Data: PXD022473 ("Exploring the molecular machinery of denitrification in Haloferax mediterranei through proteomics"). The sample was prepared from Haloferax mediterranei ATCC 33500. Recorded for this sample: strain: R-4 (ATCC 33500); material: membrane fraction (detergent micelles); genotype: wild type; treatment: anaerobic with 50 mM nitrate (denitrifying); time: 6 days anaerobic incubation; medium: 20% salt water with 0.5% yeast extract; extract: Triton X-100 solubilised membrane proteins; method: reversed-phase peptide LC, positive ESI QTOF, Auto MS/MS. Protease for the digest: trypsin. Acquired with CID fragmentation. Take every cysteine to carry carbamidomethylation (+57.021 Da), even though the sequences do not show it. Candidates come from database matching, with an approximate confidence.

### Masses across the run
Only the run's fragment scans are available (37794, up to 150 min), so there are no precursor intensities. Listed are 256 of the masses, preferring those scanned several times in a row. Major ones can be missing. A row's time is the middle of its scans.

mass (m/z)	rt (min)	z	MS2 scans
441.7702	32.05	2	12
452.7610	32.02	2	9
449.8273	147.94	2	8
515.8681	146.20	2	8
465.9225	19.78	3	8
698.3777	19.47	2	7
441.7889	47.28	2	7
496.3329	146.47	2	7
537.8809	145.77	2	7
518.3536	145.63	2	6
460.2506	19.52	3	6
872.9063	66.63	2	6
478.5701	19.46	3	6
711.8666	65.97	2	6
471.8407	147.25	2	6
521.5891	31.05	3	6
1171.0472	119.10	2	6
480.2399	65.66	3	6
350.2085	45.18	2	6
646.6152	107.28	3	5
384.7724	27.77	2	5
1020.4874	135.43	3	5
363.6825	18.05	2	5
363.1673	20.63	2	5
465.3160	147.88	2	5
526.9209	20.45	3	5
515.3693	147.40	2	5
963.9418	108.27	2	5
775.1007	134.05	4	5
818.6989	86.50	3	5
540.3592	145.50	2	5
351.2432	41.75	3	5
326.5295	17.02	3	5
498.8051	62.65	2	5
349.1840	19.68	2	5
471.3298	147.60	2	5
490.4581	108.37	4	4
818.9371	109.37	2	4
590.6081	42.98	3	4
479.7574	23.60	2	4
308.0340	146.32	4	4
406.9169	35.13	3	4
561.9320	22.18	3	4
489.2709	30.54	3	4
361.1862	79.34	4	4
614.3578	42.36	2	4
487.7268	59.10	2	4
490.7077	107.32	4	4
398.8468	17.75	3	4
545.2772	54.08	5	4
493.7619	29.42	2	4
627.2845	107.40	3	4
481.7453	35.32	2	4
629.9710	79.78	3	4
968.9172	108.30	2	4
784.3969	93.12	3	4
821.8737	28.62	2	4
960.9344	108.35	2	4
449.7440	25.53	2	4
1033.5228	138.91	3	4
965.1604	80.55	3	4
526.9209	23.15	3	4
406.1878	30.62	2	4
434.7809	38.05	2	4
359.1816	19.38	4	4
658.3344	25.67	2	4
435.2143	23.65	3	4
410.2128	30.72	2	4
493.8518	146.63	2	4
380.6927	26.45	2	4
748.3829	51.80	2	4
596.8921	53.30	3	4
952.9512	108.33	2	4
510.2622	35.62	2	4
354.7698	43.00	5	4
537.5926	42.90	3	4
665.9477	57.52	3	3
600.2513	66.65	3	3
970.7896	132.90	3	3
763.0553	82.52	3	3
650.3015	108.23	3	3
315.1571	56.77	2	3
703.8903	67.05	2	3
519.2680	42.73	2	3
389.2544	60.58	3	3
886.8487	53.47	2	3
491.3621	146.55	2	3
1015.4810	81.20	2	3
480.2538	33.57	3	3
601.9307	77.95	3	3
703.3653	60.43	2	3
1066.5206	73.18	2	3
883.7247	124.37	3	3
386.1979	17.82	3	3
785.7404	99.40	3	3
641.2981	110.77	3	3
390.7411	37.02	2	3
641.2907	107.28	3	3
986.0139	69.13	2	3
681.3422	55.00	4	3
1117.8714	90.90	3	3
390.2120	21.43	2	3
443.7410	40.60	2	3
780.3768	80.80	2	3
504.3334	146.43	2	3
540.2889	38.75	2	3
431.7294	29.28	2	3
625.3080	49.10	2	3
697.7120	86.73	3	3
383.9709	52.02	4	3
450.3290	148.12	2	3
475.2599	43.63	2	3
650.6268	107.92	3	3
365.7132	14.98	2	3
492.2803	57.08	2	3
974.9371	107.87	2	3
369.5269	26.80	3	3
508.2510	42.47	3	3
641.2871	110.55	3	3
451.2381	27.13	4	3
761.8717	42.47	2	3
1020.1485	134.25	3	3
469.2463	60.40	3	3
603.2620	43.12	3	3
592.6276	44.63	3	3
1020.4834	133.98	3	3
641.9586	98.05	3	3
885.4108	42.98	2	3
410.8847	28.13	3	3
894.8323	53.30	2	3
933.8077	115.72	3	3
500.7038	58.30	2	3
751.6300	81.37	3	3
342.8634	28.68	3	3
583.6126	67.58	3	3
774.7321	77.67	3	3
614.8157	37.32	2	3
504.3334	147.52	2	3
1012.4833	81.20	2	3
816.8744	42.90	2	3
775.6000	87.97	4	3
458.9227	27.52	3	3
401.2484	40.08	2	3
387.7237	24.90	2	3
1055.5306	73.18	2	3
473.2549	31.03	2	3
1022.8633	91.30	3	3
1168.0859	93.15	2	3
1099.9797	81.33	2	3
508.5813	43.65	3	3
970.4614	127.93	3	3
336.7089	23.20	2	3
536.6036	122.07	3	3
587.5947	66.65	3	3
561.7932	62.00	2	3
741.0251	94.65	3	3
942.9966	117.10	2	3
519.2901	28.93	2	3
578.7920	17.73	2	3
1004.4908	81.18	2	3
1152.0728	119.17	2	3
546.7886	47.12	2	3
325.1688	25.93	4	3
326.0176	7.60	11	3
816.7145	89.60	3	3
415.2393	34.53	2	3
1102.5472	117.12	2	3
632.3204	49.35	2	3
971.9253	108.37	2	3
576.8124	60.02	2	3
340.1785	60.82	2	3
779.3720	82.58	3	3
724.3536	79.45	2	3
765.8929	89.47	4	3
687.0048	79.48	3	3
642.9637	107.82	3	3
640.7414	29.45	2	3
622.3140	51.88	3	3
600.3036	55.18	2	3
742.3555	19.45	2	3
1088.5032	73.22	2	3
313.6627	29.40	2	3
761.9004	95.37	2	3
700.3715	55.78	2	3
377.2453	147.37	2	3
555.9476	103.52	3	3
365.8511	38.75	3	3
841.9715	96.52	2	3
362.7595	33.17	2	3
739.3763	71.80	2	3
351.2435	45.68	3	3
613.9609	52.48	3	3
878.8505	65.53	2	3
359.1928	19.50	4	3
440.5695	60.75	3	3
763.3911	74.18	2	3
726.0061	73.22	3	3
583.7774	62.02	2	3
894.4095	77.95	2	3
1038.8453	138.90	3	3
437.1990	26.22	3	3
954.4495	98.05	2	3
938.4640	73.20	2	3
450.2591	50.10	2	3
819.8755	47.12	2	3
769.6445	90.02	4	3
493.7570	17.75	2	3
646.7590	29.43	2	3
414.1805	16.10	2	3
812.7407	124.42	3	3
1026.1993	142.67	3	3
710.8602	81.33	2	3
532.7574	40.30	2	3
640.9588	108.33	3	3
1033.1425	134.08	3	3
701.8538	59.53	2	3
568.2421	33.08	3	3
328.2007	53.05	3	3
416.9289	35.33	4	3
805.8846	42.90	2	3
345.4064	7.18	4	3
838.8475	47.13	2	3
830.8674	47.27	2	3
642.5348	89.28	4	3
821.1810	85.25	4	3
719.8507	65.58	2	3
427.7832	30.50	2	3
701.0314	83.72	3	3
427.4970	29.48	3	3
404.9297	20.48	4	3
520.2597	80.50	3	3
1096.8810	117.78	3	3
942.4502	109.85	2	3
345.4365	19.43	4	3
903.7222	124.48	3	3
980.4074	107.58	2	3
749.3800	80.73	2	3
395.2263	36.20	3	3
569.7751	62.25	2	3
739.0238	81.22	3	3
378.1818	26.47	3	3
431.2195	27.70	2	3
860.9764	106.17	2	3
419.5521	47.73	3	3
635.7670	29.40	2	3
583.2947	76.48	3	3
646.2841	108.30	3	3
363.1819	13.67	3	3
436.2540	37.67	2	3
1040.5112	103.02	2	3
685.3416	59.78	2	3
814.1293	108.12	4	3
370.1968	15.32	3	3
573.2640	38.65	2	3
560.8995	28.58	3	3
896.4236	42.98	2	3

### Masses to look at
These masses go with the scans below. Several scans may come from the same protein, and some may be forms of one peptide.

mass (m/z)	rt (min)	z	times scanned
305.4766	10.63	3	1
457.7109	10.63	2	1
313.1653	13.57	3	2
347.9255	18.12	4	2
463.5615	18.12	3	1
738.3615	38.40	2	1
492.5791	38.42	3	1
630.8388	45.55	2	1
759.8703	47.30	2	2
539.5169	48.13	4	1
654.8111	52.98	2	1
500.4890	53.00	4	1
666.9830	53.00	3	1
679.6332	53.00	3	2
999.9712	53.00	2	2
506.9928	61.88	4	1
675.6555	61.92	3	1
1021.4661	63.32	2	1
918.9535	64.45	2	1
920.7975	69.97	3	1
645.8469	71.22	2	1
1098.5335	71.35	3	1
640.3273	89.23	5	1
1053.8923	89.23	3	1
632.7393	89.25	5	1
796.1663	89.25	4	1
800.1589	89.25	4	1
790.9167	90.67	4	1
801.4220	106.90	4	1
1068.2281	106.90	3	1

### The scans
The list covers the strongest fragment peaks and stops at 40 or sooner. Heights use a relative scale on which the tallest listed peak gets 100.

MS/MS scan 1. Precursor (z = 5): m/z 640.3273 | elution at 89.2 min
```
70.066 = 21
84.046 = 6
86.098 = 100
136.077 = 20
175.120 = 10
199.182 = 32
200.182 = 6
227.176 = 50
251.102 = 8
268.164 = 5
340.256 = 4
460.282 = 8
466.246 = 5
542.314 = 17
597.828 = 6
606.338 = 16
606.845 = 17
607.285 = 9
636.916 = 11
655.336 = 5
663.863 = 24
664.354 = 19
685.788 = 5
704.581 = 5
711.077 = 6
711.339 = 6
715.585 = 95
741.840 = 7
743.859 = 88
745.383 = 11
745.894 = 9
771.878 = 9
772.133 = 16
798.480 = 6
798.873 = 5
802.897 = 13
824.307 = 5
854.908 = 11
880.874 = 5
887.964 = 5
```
Annotation:
86.098 → imm(L/I)
227.176 → b2
199.182 → a2
663.863 → y11(2+)
70.066 → imm(P)
136.077 → imm(Y)
542.314 → y9(2+)
606.845 → y10(2+) iso1
606.338 → y10(2+)
802.897 → y13(2+)
636.916 → precursor-NH3(5+)
854.908 → b15(2+)
745.383 → y12(2+)
175.120 → y1
607.285 → b10(2+)
460.282 → y4
798.480 → y7
597.828 → y10-NH3(2+)
655.336 → y11-NH3(2+)
887.964 → y15(2+)
268.164 → int PLG
340.256 → b3
Assignment: ILLPETWQGHPLGLDYDQERPQIATLR with a calcium ion in place of two protons (+37.947 Da) (unlocalised), 40% or anything else, 60%

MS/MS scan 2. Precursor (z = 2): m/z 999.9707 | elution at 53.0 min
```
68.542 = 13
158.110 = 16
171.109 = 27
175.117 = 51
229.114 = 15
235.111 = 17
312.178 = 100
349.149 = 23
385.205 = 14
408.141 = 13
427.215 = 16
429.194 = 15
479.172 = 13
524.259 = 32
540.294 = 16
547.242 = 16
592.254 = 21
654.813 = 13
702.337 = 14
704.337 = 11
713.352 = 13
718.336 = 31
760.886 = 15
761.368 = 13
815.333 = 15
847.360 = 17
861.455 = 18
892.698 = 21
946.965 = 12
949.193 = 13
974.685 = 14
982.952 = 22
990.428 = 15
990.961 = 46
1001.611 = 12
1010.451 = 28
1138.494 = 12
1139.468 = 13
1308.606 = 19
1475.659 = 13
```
Annotation:
312.178 → y2
175.117 → y1
990.961 → precursor-H2O(2+)
524.259 → y4
718.336 → y6
1010.451 → y8
592.254 → b5
1308.606 → y11
760.886 → y13(2+)
385.205 → int DLVG
654.813 → y11(2+)
479.172 → b4
1475.659 → b13
1138.494 → y9
704.337 → y12(2+)
Assignment: EAYDLVGIQYEGHPDHR, 99%

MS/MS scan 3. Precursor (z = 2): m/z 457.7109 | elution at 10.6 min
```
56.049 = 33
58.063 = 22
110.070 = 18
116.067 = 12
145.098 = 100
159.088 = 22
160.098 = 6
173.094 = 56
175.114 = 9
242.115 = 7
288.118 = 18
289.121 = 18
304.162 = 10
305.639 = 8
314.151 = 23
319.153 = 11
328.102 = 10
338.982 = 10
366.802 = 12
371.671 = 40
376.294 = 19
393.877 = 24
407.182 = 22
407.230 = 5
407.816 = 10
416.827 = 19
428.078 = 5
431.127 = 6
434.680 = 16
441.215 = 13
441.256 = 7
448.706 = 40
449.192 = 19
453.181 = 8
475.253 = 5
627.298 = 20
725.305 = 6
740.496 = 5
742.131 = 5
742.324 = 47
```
Annotation:
145.098 → a2
173.094 → b2
742.324 → y5
371.671 → y5(2+)
448.706 → precursor-H2O(2+)
314.151 → y4(2+)
407.182 → y6(2+)
627.298 → y4
449.192 → precursor-NH3(2+)
110.070 → imm(H)
288.118 → b3
441.215 → y3
304.162 → y2
305.639 → y4-NH3(2+)
725.305 → y5-NH3
Assignment: TADWHER, 99%

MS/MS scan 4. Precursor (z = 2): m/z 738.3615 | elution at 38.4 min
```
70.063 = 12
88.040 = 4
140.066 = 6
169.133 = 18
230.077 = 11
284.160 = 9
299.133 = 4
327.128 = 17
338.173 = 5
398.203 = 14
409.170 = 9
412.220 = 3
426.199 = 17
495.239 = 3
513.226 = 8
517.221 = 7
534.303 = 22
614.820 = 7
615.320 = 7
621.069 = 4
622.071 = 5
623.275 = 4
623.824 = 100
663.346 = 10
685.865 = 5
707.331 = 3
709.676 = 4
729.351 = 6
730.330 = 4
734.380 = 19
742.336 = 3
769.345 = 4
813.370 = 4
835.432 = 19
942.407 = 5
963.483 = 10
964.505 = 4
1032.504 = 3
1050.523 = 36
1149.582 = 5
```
Annotation:
623.824 → y11(2+)
1050.523 → y9
534.303 → y4
734.380 → y6
835.432 → y7
426.199 → b4
327.128 → b3
398.203 → a4
70.063 → imm(P)
230.077 → b2
663.346 → y5
963.483 → y8
284.160 → int PVS
409.170 → b4-NH3
513.226 → b5
615.320 → y11-NH3(2+)
614.820 → y11-H2O(2+)
729.351 → precursor-H2O(2+)
1149.582 → y10
942.407 → b9
623.275 → b6-H2O
88.040 → a1
813.370 → b8
299.133 → a3
1032.504 → y9-H2O
742.336 → b7
412.220 → int PVSQ
Assignment: DNPVSQTAEPVYR, 99%

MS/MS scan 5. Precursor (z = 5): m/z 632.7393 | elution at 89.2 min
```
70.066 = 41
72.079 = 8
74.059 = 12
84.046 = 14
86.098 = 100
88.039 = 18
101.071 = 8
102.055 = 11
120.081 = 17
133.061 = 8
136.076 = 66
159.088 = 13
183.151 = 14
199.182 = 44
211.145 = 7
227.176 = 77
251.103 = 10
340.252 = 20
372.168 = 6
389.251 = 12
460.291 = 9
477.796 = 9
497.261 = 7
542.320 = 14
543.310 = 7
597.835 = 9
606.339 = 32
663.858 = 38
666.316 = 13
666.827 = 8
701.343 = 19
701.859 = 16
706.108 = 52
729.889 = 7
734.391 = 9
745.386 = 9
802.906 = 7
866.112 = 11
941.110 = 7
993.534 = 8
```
Annotation:
86.098 → imm(L/I)
227.176 → b2
136.076 → imm(Y)
199.182 → a2
70.066 → imm(P)
663.858 → y11(2+)
606.339 → y10(2+)
88.039 → imm(D)
183.151 → int LP-CO
542.320 → y9(2+)
84.046 → imm(E-H2O)
389.251 → y3
74.059 → imm(T)
102.055 → imm(E)
477.796 → y8(2+)
597.835 → y10-NH3(2+)
745.386 → y12(2+)
460.291 → y4
101.071 → imm(Q)
211.145 → int LP
802.906 → y13(2+)
497.261 → y12(3+)
372.168 → int WQG
Assignment: ILLPETWQGHPLGLDYDQERPQIATLR, 90%

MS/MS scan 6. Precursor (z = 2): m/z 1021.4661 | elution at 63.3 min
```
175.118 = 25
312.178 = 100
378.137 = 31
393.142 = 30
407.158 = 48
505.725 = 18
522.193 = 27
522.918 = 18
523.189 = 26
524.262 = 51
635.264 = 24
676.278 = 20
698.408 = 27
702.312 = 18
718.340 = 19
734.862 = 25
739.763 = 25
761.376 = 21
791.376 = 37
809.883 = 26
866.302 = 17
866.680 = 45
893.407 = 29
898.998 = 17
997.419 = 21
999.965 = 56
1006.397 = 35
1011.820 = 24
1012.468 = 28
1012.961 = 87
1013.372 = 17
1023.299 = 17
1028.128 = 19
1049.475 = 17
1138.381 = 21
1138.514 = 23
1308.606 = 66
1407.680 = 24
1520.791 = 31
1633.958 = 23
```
Against scan 2, the neutral mass is about 42.99 Da heavier. Recurring here: that scan's y1, y2, y4, y6, y9 and y11.
Annotation:
312.178 → y2
1012.961 → precursor-NH3(2+)
1308.606 → y11
524.262 → y4
407.158 → b3
1520.791 → y13
1012.468 → precursor-H2O(2+)
522.193 → b4
809.883 → y14-NH3(2+)
175.118 → y1
1407.680 → y12
635.264 → b5
1138.514 → y9
718.340 → y6
505.725 → y8(2+)
Assignment: [Carbamyl]-EAYDLVGIQYEGHPDHR, 90%

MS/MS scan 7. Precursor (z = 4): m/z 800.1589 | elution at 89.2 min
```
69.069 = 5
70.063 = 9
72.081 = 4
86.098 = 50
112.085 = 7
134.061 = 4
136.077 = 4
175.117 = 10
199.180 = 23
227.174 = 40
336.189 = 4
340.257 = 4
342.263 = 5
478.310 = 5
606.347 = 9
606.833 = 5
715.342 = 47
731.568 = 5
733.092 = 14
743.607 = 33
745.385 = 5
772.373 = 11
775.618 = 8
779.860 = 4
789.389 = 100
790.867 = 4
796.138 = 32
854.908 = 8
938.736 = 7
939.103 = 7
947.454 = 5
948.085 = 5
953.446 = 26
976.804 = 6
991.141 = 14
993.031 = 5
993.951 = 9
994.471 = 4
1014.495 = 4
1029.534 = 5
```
Annotation:
86.098 → imm(L/I)
715.342 → y24(4+)
227.174 → b2
743.607 → y25(4+)
953.446 → y24(3+)
199.180 → a2
991.141 → y25(3+)
175.117 → y1
70.063 → imm(P)
993.951 → b17(2+)
606.347 → y10(2+)
854.908 → b15(2+)
112.085 → imm(R-NH3)
745.385 → y12(2+)
340.257 → b3
136.077 → imm(Y)
Assignment: ILLPETWQGHPLGLDYDQERPQIATLR with a calcium ion in place of two protons (+37.947 Da) (unlocalised), 40% or anything else, 60%

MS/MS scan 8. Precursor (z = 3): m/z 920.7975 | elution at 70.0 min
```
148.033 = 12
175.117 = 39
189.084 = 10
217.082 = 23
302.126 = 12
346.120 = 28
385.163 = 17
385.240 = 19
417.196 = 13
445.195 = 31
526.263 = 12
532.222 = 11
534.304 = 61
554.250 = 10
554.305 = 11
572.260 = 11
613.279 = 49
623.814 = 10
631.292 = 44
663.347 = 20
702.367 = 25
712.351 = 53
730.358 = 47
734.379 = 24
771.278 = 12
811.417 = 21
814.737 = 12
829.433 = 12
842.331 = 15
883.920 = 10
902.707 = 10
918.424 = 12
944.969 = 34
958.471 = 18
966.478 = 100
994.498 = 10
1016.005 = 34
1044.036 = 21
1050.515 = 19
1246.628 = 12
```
Compared with scan 4, this peptide measures about 1284.66 Da heavier. Shared peaks include that scan's y4, y5, y6, y9 and y11(2+).
Annotation:
966.478 → y17(2+)
534.304 → y4
712.351 → b7-H2O
613.279 → b6-H2O
730.358 → b7
631.292 → b6
175.117 → y1
1016.005 → y18(2+)
445.195 → b4
346.120 → b3
702.367 → a7
734.379 → y6
217.082 → b2
811.417 → b8-H2O
663.347 → y5
1050.515 → y9
385.240 → int VSVV
417.196 → a4
829.433 → b8
1246.628 → y11
532.222 → b5
189.084 → a2
623.814 → y11(2+)
Assignment: TDEVSVVVPTSK[Carbamyl]DNPVSQTAEPVYR, 90%

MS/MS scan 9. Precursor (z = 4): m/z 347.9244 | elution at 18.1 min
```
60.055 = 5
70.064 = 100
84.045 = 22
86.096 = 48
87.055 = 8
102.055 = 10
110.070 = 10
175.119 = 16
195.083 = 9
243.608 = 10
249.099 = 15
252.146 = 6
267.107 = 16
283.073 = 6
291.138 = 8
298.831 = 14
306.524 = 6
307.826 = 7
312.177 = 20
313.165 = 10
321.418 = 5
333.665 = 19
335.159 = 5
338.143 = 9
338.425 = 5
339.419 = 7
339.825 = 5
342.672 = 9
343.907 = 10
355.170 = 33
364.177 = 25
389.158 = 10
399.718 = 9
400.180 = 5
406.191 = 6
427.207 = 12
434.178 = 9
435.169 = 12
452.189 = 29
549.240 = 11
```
Annotation:
70.064 → imm(P)
86.096 → imm(L/I)
355.170 → y5-H2O(2+)
452.189 → b4
364.177 → y5(2+)
84.045 → imm(E-H2O)
312.177 → y2
175.119 → y1
267.107 → b2
249.099 → b2-H2O
427.207 → y3
549.240 → b5
313.165 → y7(3+)
110.070 → imm(H)
102.055 → a1
338.143 → b3
434.178 → b4-H2O
87.055 → imm(N)
291.138 → y4-NH3(2+)
Assignment: EHANPLEK[Carbamyl]DHR, 90%

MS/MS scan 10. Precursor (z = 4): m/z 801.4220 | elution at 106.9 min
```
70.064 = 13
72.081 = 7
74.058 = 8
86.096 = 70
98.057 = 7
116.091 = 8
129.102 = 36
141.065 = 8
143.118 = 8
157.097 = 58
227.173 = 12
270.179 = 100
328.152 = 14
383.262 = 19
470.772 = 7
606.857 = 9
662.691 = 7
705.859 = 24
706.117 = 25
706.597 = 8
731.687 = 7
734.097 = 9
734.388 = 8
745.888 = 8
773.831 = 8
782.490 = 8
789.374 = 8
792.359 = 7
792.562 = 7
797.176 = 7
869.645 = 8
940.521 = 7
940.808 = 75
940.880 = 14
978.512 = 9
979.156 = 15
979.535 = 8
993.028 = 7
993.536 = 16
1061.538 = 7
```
Annotation: no assignments
Assignment: unidentified

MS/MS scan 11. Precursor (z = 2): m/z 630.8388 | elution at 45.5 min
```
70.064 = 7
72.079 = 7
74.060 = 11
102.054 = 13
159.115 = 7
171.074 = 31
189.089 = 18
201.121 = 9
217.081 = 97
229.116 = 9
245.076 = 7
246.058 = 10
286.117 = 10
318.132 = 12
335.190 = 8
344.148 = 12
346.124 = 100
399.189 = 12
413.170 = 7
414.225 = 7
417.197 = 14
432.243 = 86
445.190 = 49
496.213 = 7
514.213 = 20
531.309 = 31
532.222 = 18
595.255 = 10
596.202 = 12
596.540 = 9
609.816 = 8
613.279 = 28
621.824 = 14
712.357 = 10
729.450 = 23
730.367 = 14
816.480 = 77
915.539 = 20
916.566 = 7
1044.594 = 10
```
Relative to scan 8, this peptide measures about 1499.71 Da lighter. Shared peaks include scan 8's b2, b3, b4, b5 and b7.
Annotation:
346.124 → b3
217.081 → b2
432.243 → y4
816.480 → y8
445.190 → b4
531.309 → y5
613.279 → b6-H2O
729.450 → y7
915.539 → y9
514.213 → b5-H2O
532.222 → b5
189.089 → a2
621.824 → precursor-H2O(2+)
417.197 → a4
730.367 → b7
102.054 → imm(E)
318.132 → a3
74.060 → a1
1044.594 → y10
712.357 → b7-H2O
229.116 → int EV
201.121 → int EV-CO
335.190 → y3
70.064 → imm(P)
245.076 → int DE
72.079 → imm(V)
Assignment: TDEVSVVVPTSK, 99%

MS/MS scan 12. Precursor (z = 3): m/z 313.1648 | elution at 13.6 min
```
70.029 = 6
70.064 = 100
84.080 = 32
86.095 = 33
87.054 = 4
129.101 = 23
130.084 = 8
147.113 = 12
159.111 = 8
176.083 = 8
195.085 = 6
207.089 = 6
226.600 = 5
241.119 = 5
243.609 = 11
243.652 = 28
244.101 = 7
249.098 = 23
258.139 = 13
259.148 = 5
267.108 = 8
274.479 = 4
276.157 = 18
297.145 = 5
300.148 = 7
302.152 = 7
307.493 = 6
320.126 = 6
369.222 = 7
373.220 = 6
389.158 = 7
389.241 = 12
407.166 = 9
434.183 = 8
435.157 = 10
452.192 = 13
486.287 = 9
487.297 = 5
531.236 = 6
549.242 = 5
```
Against scan 9, the neutral mass is about 451.20 Da lighter. Shared peaks include that scan's b2, b4 and b5.
Annotation:
70.064 → imm(P)
86.095 → imm(L/I)
84.080 → imm(K-NH3)
243.652 → y4(2+)
249.098 → b2-H2O
276.157 → y2
452.192 → b4
147.113 → y1
389.241 → y3
435.157 → b4-NH3
486.287 → y4
434.183 → b4-H2O
130.084 → y1-NH3
267.108 → b2
307.493 → precursor-NH3(3+)
531.236 → b5-H2O
549.242 → b5
226.600 → b4(2+)
Assignment: EHANPLEK, 99%

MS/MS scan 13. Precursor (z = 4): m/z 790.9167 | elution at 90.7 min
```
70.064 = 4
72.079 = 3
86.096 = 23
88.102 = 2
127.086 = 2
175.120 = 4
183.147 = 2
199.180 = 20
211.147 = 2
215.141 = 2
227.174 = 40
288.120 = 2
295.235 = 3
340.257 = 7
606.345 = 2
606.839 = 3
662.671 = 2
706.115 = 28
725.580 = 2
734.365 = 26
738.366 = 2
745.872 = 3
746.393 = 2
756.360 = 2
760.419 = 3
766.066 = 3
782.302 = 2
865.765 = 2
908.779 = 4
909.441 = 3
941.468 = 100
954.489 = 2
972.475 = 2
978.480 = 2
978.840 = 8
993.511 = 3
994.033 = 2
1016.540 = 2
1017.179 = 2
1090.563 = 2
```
Annotation:
227.174 → b2
734.365 → y25(4+)
86.096 → imm(L/I)
199.180 → a2
978.840 → y25(3+)
340.257 → b3
70.064 → imm(P)
908.779 → y23(3+)
175.120 → y1
745.872 → y12(2+)
993.511 → y17(2+)
606.839 → y10(2+)
865.765 → y22(3+)
1016.540 → y26(3+)
1090.563 → y19(2+)
662.671 → y17(3+)
Assignment: ILLPETWQGHPLGLDYDQ[Deamidated]ERPQIATLR, 45% or ILLPETWQGHPLGLDYDQERPQ[Deamidated]IATLR, 35% or anything else, 20%
The doubt is over which residue is modified.

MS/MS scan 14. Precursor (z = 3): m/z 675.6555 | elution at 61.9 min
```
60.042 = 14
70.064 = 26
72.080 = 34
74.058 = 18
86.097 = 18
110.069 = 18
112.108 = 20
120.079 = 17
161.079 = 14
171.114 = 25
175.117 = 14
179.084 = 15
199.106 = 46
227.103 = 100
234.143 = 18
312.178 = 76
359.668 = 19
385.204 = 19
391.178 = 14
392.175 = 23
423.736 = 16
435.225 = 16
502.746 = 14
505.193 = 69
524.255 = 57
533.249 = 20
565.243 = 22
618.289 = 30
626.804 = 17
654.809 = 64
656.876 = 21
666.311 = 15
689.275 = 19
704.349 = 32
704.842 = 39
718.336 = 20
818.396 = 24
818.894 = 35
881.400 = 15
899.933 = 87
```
Against scan 2, the neutral mass is about 26.02 Da heavier. Recurring here: that scan's y1, y2, y4, y6, y11(2+) and y12(2+). Moved by the same mass: scan 2's b4 to 505.193.
Annotation:
227.103 → b2
899.933 → y15(2+)
312.178 → y2
505.193 → b4
654.809 → y11(2+)
524.255 → y4
199.106 → a2
818.894 → y14(2+) iso1
72.080 → imm(V)
704.349 → y12(2+)
70.064 → imm(P)
171.114 → int GI
818.396 → y14(2+)
718.336 → y6
359.668 → y6(2+)
110.069 → imm(H)
86.097 → imm(L/I)
175.117 → y1
Assignment: [Delta:H(2)C(2)]-EAYDLVGIQYEGHPDHR, 90%

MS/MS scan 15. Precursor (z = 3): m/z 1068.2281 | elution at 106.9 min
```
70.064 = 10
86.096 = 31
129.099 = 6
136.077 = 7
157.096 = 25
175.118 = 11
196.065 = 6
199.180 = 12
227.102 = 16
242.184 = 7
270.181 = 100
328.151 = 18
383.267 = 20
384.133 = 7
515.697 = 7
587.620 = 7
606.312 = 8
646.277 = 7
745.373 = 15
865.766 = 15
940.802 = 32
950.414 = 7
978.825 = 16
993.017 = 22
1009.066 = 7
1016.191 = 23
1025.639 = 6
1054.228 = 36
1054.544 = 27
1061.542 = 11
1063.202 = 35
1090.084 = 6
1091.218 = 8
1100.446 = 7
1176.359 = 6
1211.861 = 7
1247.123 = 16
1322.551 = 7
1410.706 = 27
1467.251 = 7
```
Annotation:
270.181 → b2
940.802 → y24(3+)
86.096 → imm(L/I)
1410.706 → y24(2+)
157.096 → b1
1016.191 → y26(3+)
993.017 → y17(2+)
383.267 → b3
328.151 → int PET
227.102 → int PE
1247.123 → y21(2+)
175.118 → y1
1061.542 → y18(2+)
70.064 → imm(P)
1467.251 → y25(2+)
136.077 → imm(Y)
242.184 → a2
1090.084 → y19(2+)
Assignment: [Carbamyl]-ILLPETWQGHPLGLDYDQERPQIATLR, 40% or anything else, 60%

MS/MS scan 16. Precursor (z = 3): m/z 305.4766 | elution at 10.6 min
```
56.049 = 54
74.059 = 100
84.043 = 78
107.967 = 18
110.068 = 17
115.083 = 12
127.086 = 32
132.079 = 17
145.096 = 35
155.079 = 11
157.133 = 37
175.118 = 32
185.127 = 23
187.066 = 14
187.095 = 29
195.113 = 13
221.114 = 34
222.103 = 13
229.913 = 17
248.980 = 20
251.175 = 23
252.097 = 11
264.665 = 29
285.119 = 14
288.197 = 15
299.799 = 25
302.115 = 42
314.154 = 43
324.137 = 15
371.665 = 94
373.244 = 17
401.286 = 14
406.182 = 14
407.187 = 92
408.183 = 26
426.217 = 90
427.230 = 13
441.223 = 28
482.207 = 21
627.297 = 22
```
Same neutral mass as scan 3, at another charge and at about the same time. The peaks in common include that scan's y3, y4, y4(2+), y5(2+) and y6(2+).
Annotation:
74.059 → a1
371.665 → y5(2+)
407.187 → y6(2+)
314.154 → y4(2+)
302.115 → int DW
145.096 → a2
221.114 → y3(2+)
175.118 → y1
441.223 → y3
299.799 → precursor-NH3(3+)
627.297 → y4
110.068 → imm(H)
155.079 → b2-H2O
Assignment: TADWHER, 99%

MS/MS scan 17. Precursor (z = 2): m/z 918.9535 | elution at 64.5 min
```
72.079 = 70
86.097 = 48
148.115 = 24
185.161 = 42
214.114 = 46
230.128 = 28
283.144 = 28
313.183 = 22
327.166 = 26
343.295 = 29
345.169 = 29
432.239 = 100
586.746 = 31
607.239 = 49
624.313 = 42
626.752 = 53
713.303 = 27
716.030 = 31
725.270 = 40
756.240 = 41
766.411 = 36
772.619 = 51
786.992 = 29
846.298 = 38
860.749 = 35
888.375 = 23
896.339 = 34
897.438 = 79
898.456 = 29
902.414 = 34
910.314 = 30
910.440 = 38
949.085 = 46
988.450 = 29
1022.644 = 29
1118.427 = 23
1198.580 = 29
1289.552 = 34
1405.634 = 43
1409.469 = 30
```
Annotation: no assignments
Assignment: unidentified

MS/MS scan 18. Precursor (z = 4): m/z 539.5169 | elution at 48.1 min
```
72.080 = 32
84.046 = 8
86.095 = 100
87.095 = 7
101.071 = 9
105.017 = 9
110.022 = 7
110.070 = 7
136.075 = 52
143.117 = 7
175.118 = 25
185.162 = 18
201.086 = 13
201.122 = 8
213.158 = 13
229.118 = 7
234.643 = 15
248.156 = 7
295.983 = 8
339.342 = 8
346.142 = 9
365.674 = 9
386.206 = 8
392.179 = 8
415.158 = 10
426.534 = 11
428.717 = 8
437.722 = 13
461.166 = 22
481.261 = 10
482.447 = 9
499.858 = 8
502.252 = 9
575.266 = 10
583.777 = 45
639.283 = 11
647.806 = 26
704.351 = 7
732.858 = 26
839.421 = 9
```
Annotation:
86.095 → imm(L/I)
136.075 → imm(Y)
583.777 → y9(2+)
72.080 → imm(V)
647.806 → y10(2+)
732.858 → y12(2+)
175.118 → y1
461.166 → b4-H2O
234.643 → y3(2+)
437.722 → y7(2+)
201.086 → b2
213.158 → int LV
639.283 → y10-NH3(2+)
575.266 → y9-NH3(2+)
101.071 → imm(Q)
502.252 → y8(2+)
346.142 → b3-H2O
201.122 → int DL-CO
428.717 → y7-H2O(2+)
392.179 → int YDL
84.046 → imm(E-H2O)
229.118 → int DL
110.070 → imm(H)
704.351 → y11(2+)
Assignment: EAYDLVGIQYEGHPDHRR, 99%

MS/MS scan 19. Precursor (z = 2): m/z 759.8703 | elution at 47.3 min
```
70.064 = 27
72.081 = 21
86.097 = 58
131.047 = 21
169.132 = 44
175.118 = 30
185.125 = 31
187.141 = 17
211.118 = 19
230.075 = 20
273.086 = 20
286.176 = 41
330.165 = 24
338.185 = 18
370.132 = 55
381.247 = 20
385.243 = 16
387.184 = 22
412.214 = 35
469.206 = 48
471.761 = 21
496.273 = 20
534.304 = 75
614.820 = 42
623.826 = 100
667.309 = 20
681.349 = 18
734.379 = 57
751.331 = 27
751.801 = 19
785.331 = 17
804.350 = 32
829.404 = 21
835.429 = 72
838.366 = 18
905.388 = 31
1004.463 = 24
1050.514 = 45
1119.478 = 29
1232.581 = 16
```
Relative to scan 4, the neutral mass is about 43.02 Da heavier. Shared peaks include that scan's y4, y6, y7, y9 and y11(2+). Moved by the same mass: that scan's b4 to 469.206.
Annotation:
623.826 → y11(2+)
534.304 → y4
835.429 → y7
734.379 → y6
370.132 → b3
469.206 → b4
1050.514 → y9
614.820 → y11-H2O(2+)
175.118 → y1
70.064 → imm(P)
72.081 → imm(V)
131.047 → a1
273.086 → b2
338.185 → y2
838.366 → b8-H2O
785.331 → b7
Assignment: [Carbamyl]-DNPVSQTAEPVYR, 90%

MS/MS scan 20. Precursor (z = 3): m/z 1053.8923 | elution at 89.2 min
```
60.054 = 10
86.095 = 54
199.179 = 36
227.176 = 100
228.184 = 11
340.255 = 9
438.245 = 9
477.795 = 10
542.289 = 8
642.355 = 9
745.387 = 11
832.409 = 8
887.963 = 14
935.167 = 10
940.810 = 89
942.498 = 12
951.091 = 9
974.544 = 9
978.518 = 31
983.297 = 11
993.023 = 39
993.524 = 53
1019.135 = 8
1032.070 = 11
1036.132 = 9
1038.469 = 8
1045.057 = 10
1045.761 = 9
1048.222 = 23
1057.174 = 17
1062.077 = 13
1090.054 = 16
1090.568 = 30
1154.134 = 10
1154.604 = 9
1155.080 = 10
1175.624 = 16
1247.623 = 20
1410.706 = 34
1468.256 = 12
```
Same neutral mass as scan 5, in a different charge state and at about the same time. Shared peaks include that scan's b2, y8(2+) and y12(2+).
Annotation:
227.176 → b2
940.810 → y24(3+)
86.095 → imm(L/I)
993.524 → y17(2+) iso1
993.023 → y17(2+)
199.179 → a2
1410.706 → y24(2+)
1048.222 → precursor-NH3(3+)
1090.054 → y19(2+)
1175.624 → b10
887.963 → y15(2+)
745.387 → y12(2+)
477.795 → y8(2+)
340.255 → b3
Assignment: ILLPETWQGHPLGLDYDQERPQIATLR, 90%

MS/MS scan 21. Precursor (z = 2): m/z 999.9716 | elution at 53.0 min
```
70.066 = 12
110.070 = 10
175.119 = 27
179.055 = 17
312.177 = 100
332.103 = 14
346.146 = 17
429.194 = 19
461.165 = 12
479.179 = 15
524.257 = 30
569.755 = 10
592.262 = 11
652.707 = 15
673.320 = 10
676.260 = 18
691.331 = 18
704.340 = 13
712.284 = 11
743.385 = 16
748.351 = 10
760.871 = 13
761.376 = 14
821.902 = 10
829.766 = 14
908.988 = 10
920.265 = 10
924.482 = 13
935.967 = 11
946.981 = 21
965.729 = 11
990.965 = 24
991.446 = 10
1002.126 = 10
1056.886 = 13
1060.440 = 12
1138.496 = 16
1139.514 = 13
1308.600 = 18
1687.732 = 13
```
Same precursor as scan 2 and at about the same time. Shared peaks include scan 2's b5, y1, y2, y4, y9, y11, y12(2+) and y13(2+).
Annotation:
312.177 → y2
524.257 → y4
175.119 → y1
990.965 → precursor-H2O(2+)
1308.600 → y11
691.331 → b6
346.146 → b3-H2O
1138.496 → y9
479.179 → b4
761.376 → y13(2+) iso1
704.340 → y12(2+)
1687.732 → b15
760.871 → y13(2+)
70.066 → imm(P)
461.165 → b4-H2O
592.262 → b5
991.446 → precursor-NH3(2+)
748.351 → b7
569.755 → y9(2+)
110.070 → imm(H)
673.320 → b6-H2O
Assignment: EAYDLVGIQYEGHPDHR, 99%

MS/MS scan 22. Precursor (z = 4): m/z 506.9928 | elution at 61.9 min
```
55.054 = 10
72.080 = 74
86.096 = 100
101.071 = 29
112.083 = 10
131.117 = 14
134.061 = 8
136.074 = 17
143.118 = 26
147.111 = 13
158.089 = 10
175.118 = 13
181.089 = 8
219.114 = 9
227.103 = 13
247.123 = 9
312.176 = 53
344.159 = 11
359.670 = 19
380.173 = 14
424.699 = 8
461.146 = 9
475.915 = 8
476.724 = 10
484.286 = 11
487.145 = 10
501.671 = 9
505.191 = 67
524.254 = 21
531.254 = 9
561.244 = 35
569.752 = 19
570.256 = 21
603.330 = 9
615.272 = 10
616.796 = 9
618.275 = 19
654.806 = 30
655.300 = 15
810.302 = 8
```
The same neutral mass as scan 14, in a different charge state and at about the same time. Recurring here: scan 14's b2, b4, y1, y2, y4, y6(2+) and y11(2+).
Annotation:
86.096 → imm(L/I)
72.080 → imm(V)
505.191 → b4
312.176 → y2
561.244 → y9-NH3(2+)
654.806 → y11(2+)
101.071 → imm(Q)
524.254 → y4
570.256 → y9(2+) iso1
618.275 → b5
359.670 → y6(2+)
569.752 → y9(2+)
136.074 → imm(Y)
380.173 → y9(3+)
227.103 → b2
175.118 → y1
Assignment: [Delta:H(2)C(2)]-EAYDLVGIQYEGHPDHR, 90%

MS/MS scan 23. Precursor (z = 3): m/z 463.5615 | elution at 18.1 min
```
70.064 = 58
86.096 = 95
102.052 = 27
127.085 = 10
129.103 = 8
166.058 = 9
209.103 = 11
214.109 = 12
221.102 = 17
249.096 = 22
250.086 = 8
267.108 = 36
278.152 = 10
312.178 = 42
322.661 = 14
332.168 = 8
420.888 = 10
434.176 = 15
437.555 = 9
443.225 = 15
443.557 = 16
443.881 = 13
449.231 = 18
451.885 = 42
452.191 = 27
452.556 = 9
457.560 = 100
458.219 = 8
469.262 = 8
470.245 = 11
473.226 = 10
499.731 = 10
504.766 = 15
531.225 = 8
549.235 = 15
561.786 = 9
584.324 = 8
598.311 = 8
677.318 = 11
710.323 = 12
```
The same neutral mass as scan 9, in a different charge state and at about the same time. The peaks in common include that scan's b2, b4, b5 and y2.
Annotation:
457.560 → precursor-H2O(3+)
86.096 → imm(L/I)
70.064 → imm(P)
312.178 → y2
267.108 → b2
452.191 → b4
249.096 → b2-H2O
434.176 → b4-H2O
549.235 → b5
322.661 → b6-H2O(2+)
710.323 → y5-NH3
214.109 → y3(2+)
209.103 → int HA
473.226 → b8-NH3(2+)
561.786 → y9(2+)
531.225 → b5-H2O
598.311 → y4
Assignment: EHANPLEK[Carbamyl]DHR, 90%

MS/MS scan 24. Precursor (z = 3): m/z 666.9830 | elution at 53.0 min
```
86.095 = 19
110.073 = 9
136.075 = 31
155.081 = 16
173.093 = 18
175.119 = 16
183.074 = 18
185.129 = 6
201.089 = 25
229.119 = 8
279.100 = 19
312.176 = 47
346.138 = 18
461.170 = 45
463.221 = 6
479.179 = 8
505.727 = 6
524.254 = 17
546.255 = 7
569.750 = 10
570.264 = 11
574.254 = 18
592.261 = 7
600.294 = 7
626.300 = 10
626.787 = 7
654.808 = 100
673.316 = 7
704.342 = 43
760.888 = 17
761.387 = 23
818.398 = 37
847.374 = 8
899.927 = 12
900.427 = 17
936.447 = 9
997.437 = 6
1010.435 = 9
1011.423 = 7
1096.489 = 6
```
The same neutral mass as scan 2, in a different charge state and at about the same time. Shared peaks include that scan's b5, y1, y2, y4, y8, y11(2+), y12(2+) and y13(2+).
Annotation:
654.808 → y11(2+)
312.176 → y2
461.170 → b4-H2O
704.342 → y12(2+)
818.398 → y14(2+)
136.075 → imm(Y)
201.089 → b2
761.387 → y13(2+) iso1
86.095 → imm(L/I)
279.100 → int YD
346.138 → b3-H2O
173.093 → a2
574.254 → b5-H2O
183.074 → b2-H2O
524.254 → y4
900.427 → y15(2+) iso1
760.888 → y13(2+)
175.119 → y1
899.927 → y15(2+)
626.300 → y10(2+)
569.750 → y9(2+)
1010.435 → y8
110.073 → imm(H)
229.119 → int DL
479.179 → b4
847.374 → y7
673.316 → b6-H2O
592.261 → b5
463.221 → int AYDL
505.727 → y8(2+)
Assignment: EAYDLVGIQYEGHPDHR, 99%

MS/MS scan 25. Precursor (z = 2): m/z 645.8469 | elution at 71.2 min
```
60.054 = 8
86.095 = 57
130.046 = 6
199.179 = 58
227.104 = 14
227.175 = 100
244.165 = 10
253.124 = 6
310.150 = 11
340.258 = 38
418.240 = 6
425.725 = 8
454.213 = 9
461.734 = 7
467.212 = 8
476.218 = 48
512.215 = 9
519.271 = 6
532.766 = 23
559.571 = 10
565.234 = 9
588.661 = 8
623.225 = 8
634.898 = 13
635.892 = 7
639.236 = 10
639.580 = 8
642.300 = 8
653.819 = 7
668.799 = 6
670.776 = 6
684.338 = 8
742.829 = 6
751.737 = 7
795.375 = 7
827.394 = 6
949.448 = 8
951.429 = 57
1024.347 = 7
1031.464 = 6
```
Annotation:
227.175 → b2
199.179 → a2
86.095 → imm(L/I)
951.429 → y8
476.218 → y8(2+)
340.258 → b3
532.766 → y9(2+)
227.104 → int PE
310.150 → y3
467.212 → y8-H2O(2+)
Assignment: ILLPETWQGHP, 40% or anything else, 60%

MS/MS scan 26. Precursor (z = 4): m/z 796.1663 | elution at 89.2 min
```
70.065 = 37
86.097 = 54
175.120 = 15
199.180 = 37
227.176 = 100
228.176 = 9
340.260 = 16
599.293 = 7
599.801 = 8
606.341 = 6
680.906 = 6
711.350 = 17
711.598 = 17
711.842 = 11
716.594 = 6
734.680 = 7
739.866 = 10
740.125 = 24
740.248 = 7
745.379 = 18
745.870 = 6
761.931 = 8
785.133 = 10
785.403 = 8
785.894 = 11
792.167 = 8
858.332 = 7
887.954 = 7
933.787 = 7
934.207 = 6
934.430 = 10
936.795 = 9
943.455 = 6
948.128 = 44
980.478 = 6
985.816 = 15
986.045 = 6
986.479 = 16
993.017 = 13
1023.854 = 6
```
Annotation:
227.176 → b2
86.097 → imm(L/I)
948.128 → y24(3+)
70.065 → imm(P)
199.180 → a2
745.379 → y12(2+)
711.350 → y24(4+)
711.598 → y24(4+) iso1
340.260 → b3
986.479 → b8-NH3
175.120 → y1
985.816 → y25(3+)
993.017 → y17(2+)
228.176 → b2 iso1
599.293 → b10(2+)
887.954 → y15(2+)
606.341 → y10(2+)
Assignment: ILLPETWQGHPLGLDYDQERPQIATLR and a sodium ion in place of a proton (+21.982 Da), position not fixed by the fragments, 40% or anything else, 60%

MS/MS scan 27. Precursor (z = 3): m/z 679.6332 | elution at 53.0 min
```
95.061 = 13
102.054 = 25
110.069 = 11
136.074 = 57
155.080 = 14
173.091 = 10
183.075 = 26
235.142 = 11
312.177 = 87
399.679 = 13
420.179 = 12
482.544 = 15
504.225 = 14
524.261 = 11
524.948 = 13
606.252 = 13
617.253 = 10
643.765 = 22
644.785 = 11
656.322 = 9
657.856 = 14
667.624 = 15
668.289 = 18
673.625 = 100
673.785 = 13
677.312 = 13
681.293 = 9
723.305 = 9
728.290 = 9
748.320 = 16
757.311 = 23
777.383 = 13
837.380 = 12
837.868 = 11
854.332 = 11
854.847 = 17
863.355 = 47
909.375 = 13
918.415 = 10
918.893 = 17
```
Annotation:
673.625 → precursor-H2O(3+)
312.177 → y2
136.074 → imm(Y)
863.355 → b15(2+)
183.075 → b2-H2O
102.054 → a1
757.311 → b13(2+)
918.893 → y15(2+)
854.847 → b15-NH3(2+)
748.320 → b13-H2O(2+)
673.785 → y11(2+)
837.380 → y14(2+)
110.069 → imm(H)
524.261 → y4
173.091 → a2
723.305 → y12(2+)
Assignment: EAYDLVGIQYEGHPDHR, carrying a calcium ion in place of two protons (+37.947 Da) at an undetermined site, 40% or anything else, 60%

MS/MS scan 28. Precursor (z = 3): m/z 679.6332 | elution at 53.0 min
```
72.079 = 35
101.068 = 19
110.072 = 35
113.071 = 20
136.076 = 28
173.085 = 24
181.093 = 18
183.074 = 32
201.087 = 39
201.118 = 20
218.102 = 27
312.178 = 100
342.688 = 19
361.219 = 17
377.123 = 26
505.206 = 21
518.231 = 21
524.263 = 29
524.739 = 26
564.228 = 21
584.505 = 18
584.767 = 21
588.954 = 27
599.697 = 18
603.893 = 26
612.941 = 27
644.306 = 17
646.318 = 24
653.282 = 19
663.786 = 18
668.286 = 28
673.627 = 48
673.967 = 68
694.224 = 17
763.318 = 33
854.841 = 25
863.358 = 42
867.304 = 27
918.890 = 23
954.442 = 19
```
Annotation: no assignments
Assignment: not identified

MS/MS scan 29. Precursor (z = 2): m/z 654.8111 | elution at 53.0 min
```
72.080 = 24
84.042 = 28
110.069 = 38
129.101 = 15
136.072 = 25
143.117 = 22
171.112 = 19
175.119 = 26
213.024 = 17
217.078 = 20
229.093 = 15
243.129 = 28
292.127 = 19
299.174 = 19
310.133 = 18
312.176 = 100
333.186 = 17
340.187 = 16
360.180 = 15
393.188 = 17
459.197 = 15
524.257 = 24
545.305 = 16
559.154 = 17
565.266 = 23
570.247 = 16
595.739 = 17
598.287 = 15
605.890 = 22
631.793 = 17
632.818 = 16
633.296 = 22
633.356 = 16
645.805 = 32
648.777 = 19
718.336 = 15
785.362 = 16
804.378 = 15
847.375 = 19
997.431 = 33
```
Compared with scan 2, this peptide measures about 690.32 Da lighter. Shared peaks include scan 2's y1, y2, y4 and y6.
Annotation:
312.176 → y2
110.069 → imm(H)
997.431 → b9
645.805 → precursor-H2O(2+)
175.119 → y1
524.257 → y4
143.117 → a2
299.174 → b3
292.127 → int QY
847.375 → y7
171.112 → b2
393.188 → b7(2+)
785.362 → b7
718.336 → y6
Assignment: GIQYEGHPDHR, 99%

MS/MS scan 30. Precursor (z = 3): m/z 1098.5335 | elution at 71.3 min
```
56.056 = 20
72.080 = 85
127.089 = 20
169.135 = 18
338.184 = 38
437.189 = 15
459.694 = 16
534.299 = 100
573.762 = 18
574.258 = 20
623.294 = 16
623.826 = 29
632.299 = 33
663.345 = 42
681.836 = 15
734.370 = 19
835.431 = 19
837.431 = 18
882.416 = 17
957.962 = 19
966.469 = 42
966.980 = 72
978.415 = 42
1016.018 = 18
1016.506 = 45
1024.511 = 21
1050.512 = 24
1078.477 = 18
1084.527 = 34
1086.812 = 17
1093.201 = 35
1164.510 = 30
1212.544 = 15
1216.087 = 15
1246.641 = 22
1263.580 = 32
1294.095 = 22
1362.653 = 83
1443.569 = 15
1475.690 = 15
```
Annotation:
534.299 → y4
72.080 → imm(V)
1362.653 → b12
663.345 → y5
978.415 → b8
966.469 → y17(2+)
338.184 → y2
632.299 → b11(2+)
1263.580 → b11
1164.510 → b10
623.826 → y11(2+)
1050.512 → y9
1246.641 → y11
574.258 → b10-NH3(2+)
734.370 → y6
835.431 → y7
957.962 → y17-NH3(2+)
573.762 → b10-H2O(2+)
1016.018 → y18(2+)
623.294 → b11-H2O(2+)
1475.690 → y13
681.836 → b12(2+)
Assignment: FDDRTDEVSVVVPTSK[Carbamyl]DNPVSQTAEPVYR, 40% or anything else, 60%

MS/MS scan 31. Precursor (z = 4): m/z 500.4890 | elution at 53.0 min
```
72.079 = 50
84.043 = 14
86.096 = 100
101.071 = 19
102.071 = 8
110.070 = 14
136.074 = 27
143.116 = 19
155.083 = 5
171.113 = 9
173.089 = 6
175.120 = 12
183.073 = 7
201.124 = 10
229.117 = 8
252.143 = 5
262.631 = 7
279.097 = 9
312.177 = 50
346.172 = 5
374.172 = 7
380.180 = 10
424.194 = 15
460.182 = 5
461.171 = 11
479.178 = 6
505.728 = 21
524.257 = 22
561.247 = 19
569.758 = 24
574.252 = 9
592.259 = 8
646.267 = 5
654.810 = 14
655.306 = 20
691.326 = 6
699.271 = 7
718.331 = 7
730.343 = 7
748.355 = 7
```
The same neutral mass as scan 2, at another charge and at about the same time. Recurring here: scan 2's b4, b5, y1, y2, y4, y6 and y11(2+).
Annotation:
86.096 → imm(L/I)
72.079 → imm(V)
312.177 → y2
136.074 → imm(Y)
569.758 → y9(2+)
524.257 → y4
505.728 → y8(2+)
655.306 → y11(2+) iso1
101.071 → imm(Q)
561.247 → y9-NH3(2+)
424.194 → y7(2+)
654.810 → y11(2+)
84.043 → imm(E-H2O)
110.070 → imm(H)
175.120 → y1
461.171 → b4-H2O
380.180 → y9(3+)
201.124 → int DL-CO
574.252 → b5-H2O
279.097 → int YD
171.113 → int GI
592.259 → b5
229.117 → int DL
718.331 → y6
730.343 → b7-H2O
748.355 → b7
183.073 → b2-H2O
262.631 → y4(2+)
479.178 → b4
691.326 → b6
173.089 → a2
Assignment: EAYDLVGIQYEGHPDHR, 99%

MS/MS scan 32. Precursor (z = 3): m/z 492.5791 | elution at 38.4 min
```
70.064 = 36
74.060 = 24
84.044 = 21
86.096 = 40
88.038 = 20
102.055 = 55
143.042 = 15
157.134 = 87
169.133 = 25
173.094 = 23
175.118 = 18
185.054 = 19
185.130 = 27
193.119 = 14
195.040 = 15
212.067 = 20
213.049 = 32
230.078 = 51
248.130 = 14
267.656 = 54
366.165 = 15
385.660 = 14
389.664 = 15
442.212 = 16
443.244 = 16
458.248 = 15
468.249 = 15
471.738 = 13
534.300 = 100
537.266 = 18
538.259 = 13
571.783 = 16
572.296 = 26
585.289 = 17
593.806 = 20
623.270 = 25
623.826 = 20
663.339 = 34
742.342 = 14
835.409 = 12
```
The same neutral mass as scan 4, at another charge and at about the same time. Recurring here: scan 4's b2, b7, y4, y5 and y11(2+).
Annotation:
534.300 → y4
102.055 → imm(E)
267.656 → y4(2+)
230.078 → b2
70.064 → imm(P)
663.339 → y5
213.049 → b2-NH3
623.270 → b6-H2O
74.060 → imm(T)
173.094 → int TA
84.044 → imm(E-H2O)
212.067 → b2-H2O
623.826 → y11(2+)
88.038 → a1
175.118 → y1
742.342 → b7
Assignment: DNPVSQTAEPVYR, 90%

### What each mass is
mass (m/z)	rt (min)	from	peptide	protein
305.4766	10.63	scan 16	TADWHER	nuoCD
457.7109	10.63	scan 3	TADWHER	nuoCD
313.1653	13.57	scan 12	EHANPLEK	nuoCD
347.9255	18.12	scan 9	EHANPLEK[Carbamyl]DHR	nuoCD
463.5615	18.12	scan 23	EHANPLEK[Carbamyl]DHR	nuoCD
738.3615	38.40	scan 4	DNPVSQTAEPVYR	nuoCD
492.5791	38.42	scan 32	DNPVSQTAEPVYR	nuoCD
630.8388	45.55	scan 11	TDEVSVVVPTSK	nuoCD
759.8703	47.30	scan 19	[Carbamyl]-DNPVSQTAEPVYR	nuoCD
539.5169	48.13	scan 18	EAYDLVGIQYEGHPDHRR	nuoCD
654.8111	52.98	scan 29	GIQYEGHPDHR	nuoCD
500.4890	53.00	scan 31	EAYDLVGIQYEGHPDHR	nuoCD
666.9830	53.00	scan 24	EAYDLVGIQYEGHPDHR	nuoCD
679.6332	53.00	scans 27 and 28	EAYDLVGIQYEGHPDHR and a calcium ion in place of two protons (+37.947 Da), position not fixed by the fragments (only a guess)	nuoCD, if the peptide is right
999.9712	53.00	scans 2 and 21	EAYDLVGIQYEGHPDHR	nuoCD
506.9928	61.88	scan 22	[Delta:H(2)C(2)]-EAYDLVGIQYEGHPDHR	nuoCD
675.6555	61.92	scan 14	[Delta:H(2)C(2)]-EAYDLVGIQYEGHPDHR	nuoCD
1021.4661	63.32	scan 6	[Carbamyl]-EAYDLVGIQYEGHPDHR	nuoCD
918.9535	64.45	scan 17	no label	-
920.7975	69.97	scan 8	TDEVSVVVPTSK[Carbamyl]DNPVSQTAEPVYR	nuoCD
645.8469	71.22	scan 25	ILLPETWQGHP (only a guess)	nuoCD, if the peptide is right
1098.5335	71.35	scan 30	FDDRTDEVSVVVPTSK[Carbamyl]DNPVSQTAEPVYR (only a guess)	nuoCD, if the peptide is right
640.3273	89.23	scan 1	ILLPETWQGHPLGLDYDQERPQIATLR with a calcium ion in place of two protons (+37.947 Da) (unlocalised) (only a guess)	nuoCD, if the peptide is right
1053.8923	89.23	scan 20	ILLPETWQGHPLGLDYDQERPQIATLR	nuoCD
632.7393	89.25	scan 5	ILLPETWQGHPLGLDYDQERPQIATLR	nuoCD
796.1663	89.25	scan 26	ILLPETWQGHPLGLDYDQERPQIATLR with a sodium ion in place of a proton (+21.982 Da) (unlocalised) (only a guess)	nuoCD, if the peptide is right
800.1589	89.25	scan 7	ILLPETWQGHPLGLDYDQERPQIATLR + a calcium ion in place of two protons (+37.947 Da) (site open) (only a guess)	nuoCD, if the peptide is right
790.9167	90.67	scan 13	ILLPETWQGHPLGLDYDQ[Deamidated]ERPQIATLR (only a guess)	nuoCD, if the peptide is right
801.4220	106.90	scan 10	no label	-
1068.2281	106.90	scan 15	[Carbamyl]-ILLPETWQGHPLGLDYDQERPQIATLR (only a guess)	nuoCD, if the peptide is right

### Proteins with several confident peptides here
- Scans 2, 3, 4, 5, 6, 8, 9, 11, 12, 14, 16, 18, 19, 20, 21, 22, 23, 24, 29, 31 and 32: 10 peptides of NADH dehydrogenase, subunit CD (Ubiquinone) (nuoCD, I3R386). These scans cover residues 92-179 of its 557 residues. Scans 1, 7, 13, 15, 25, 26, 27 and 30 may belong here too.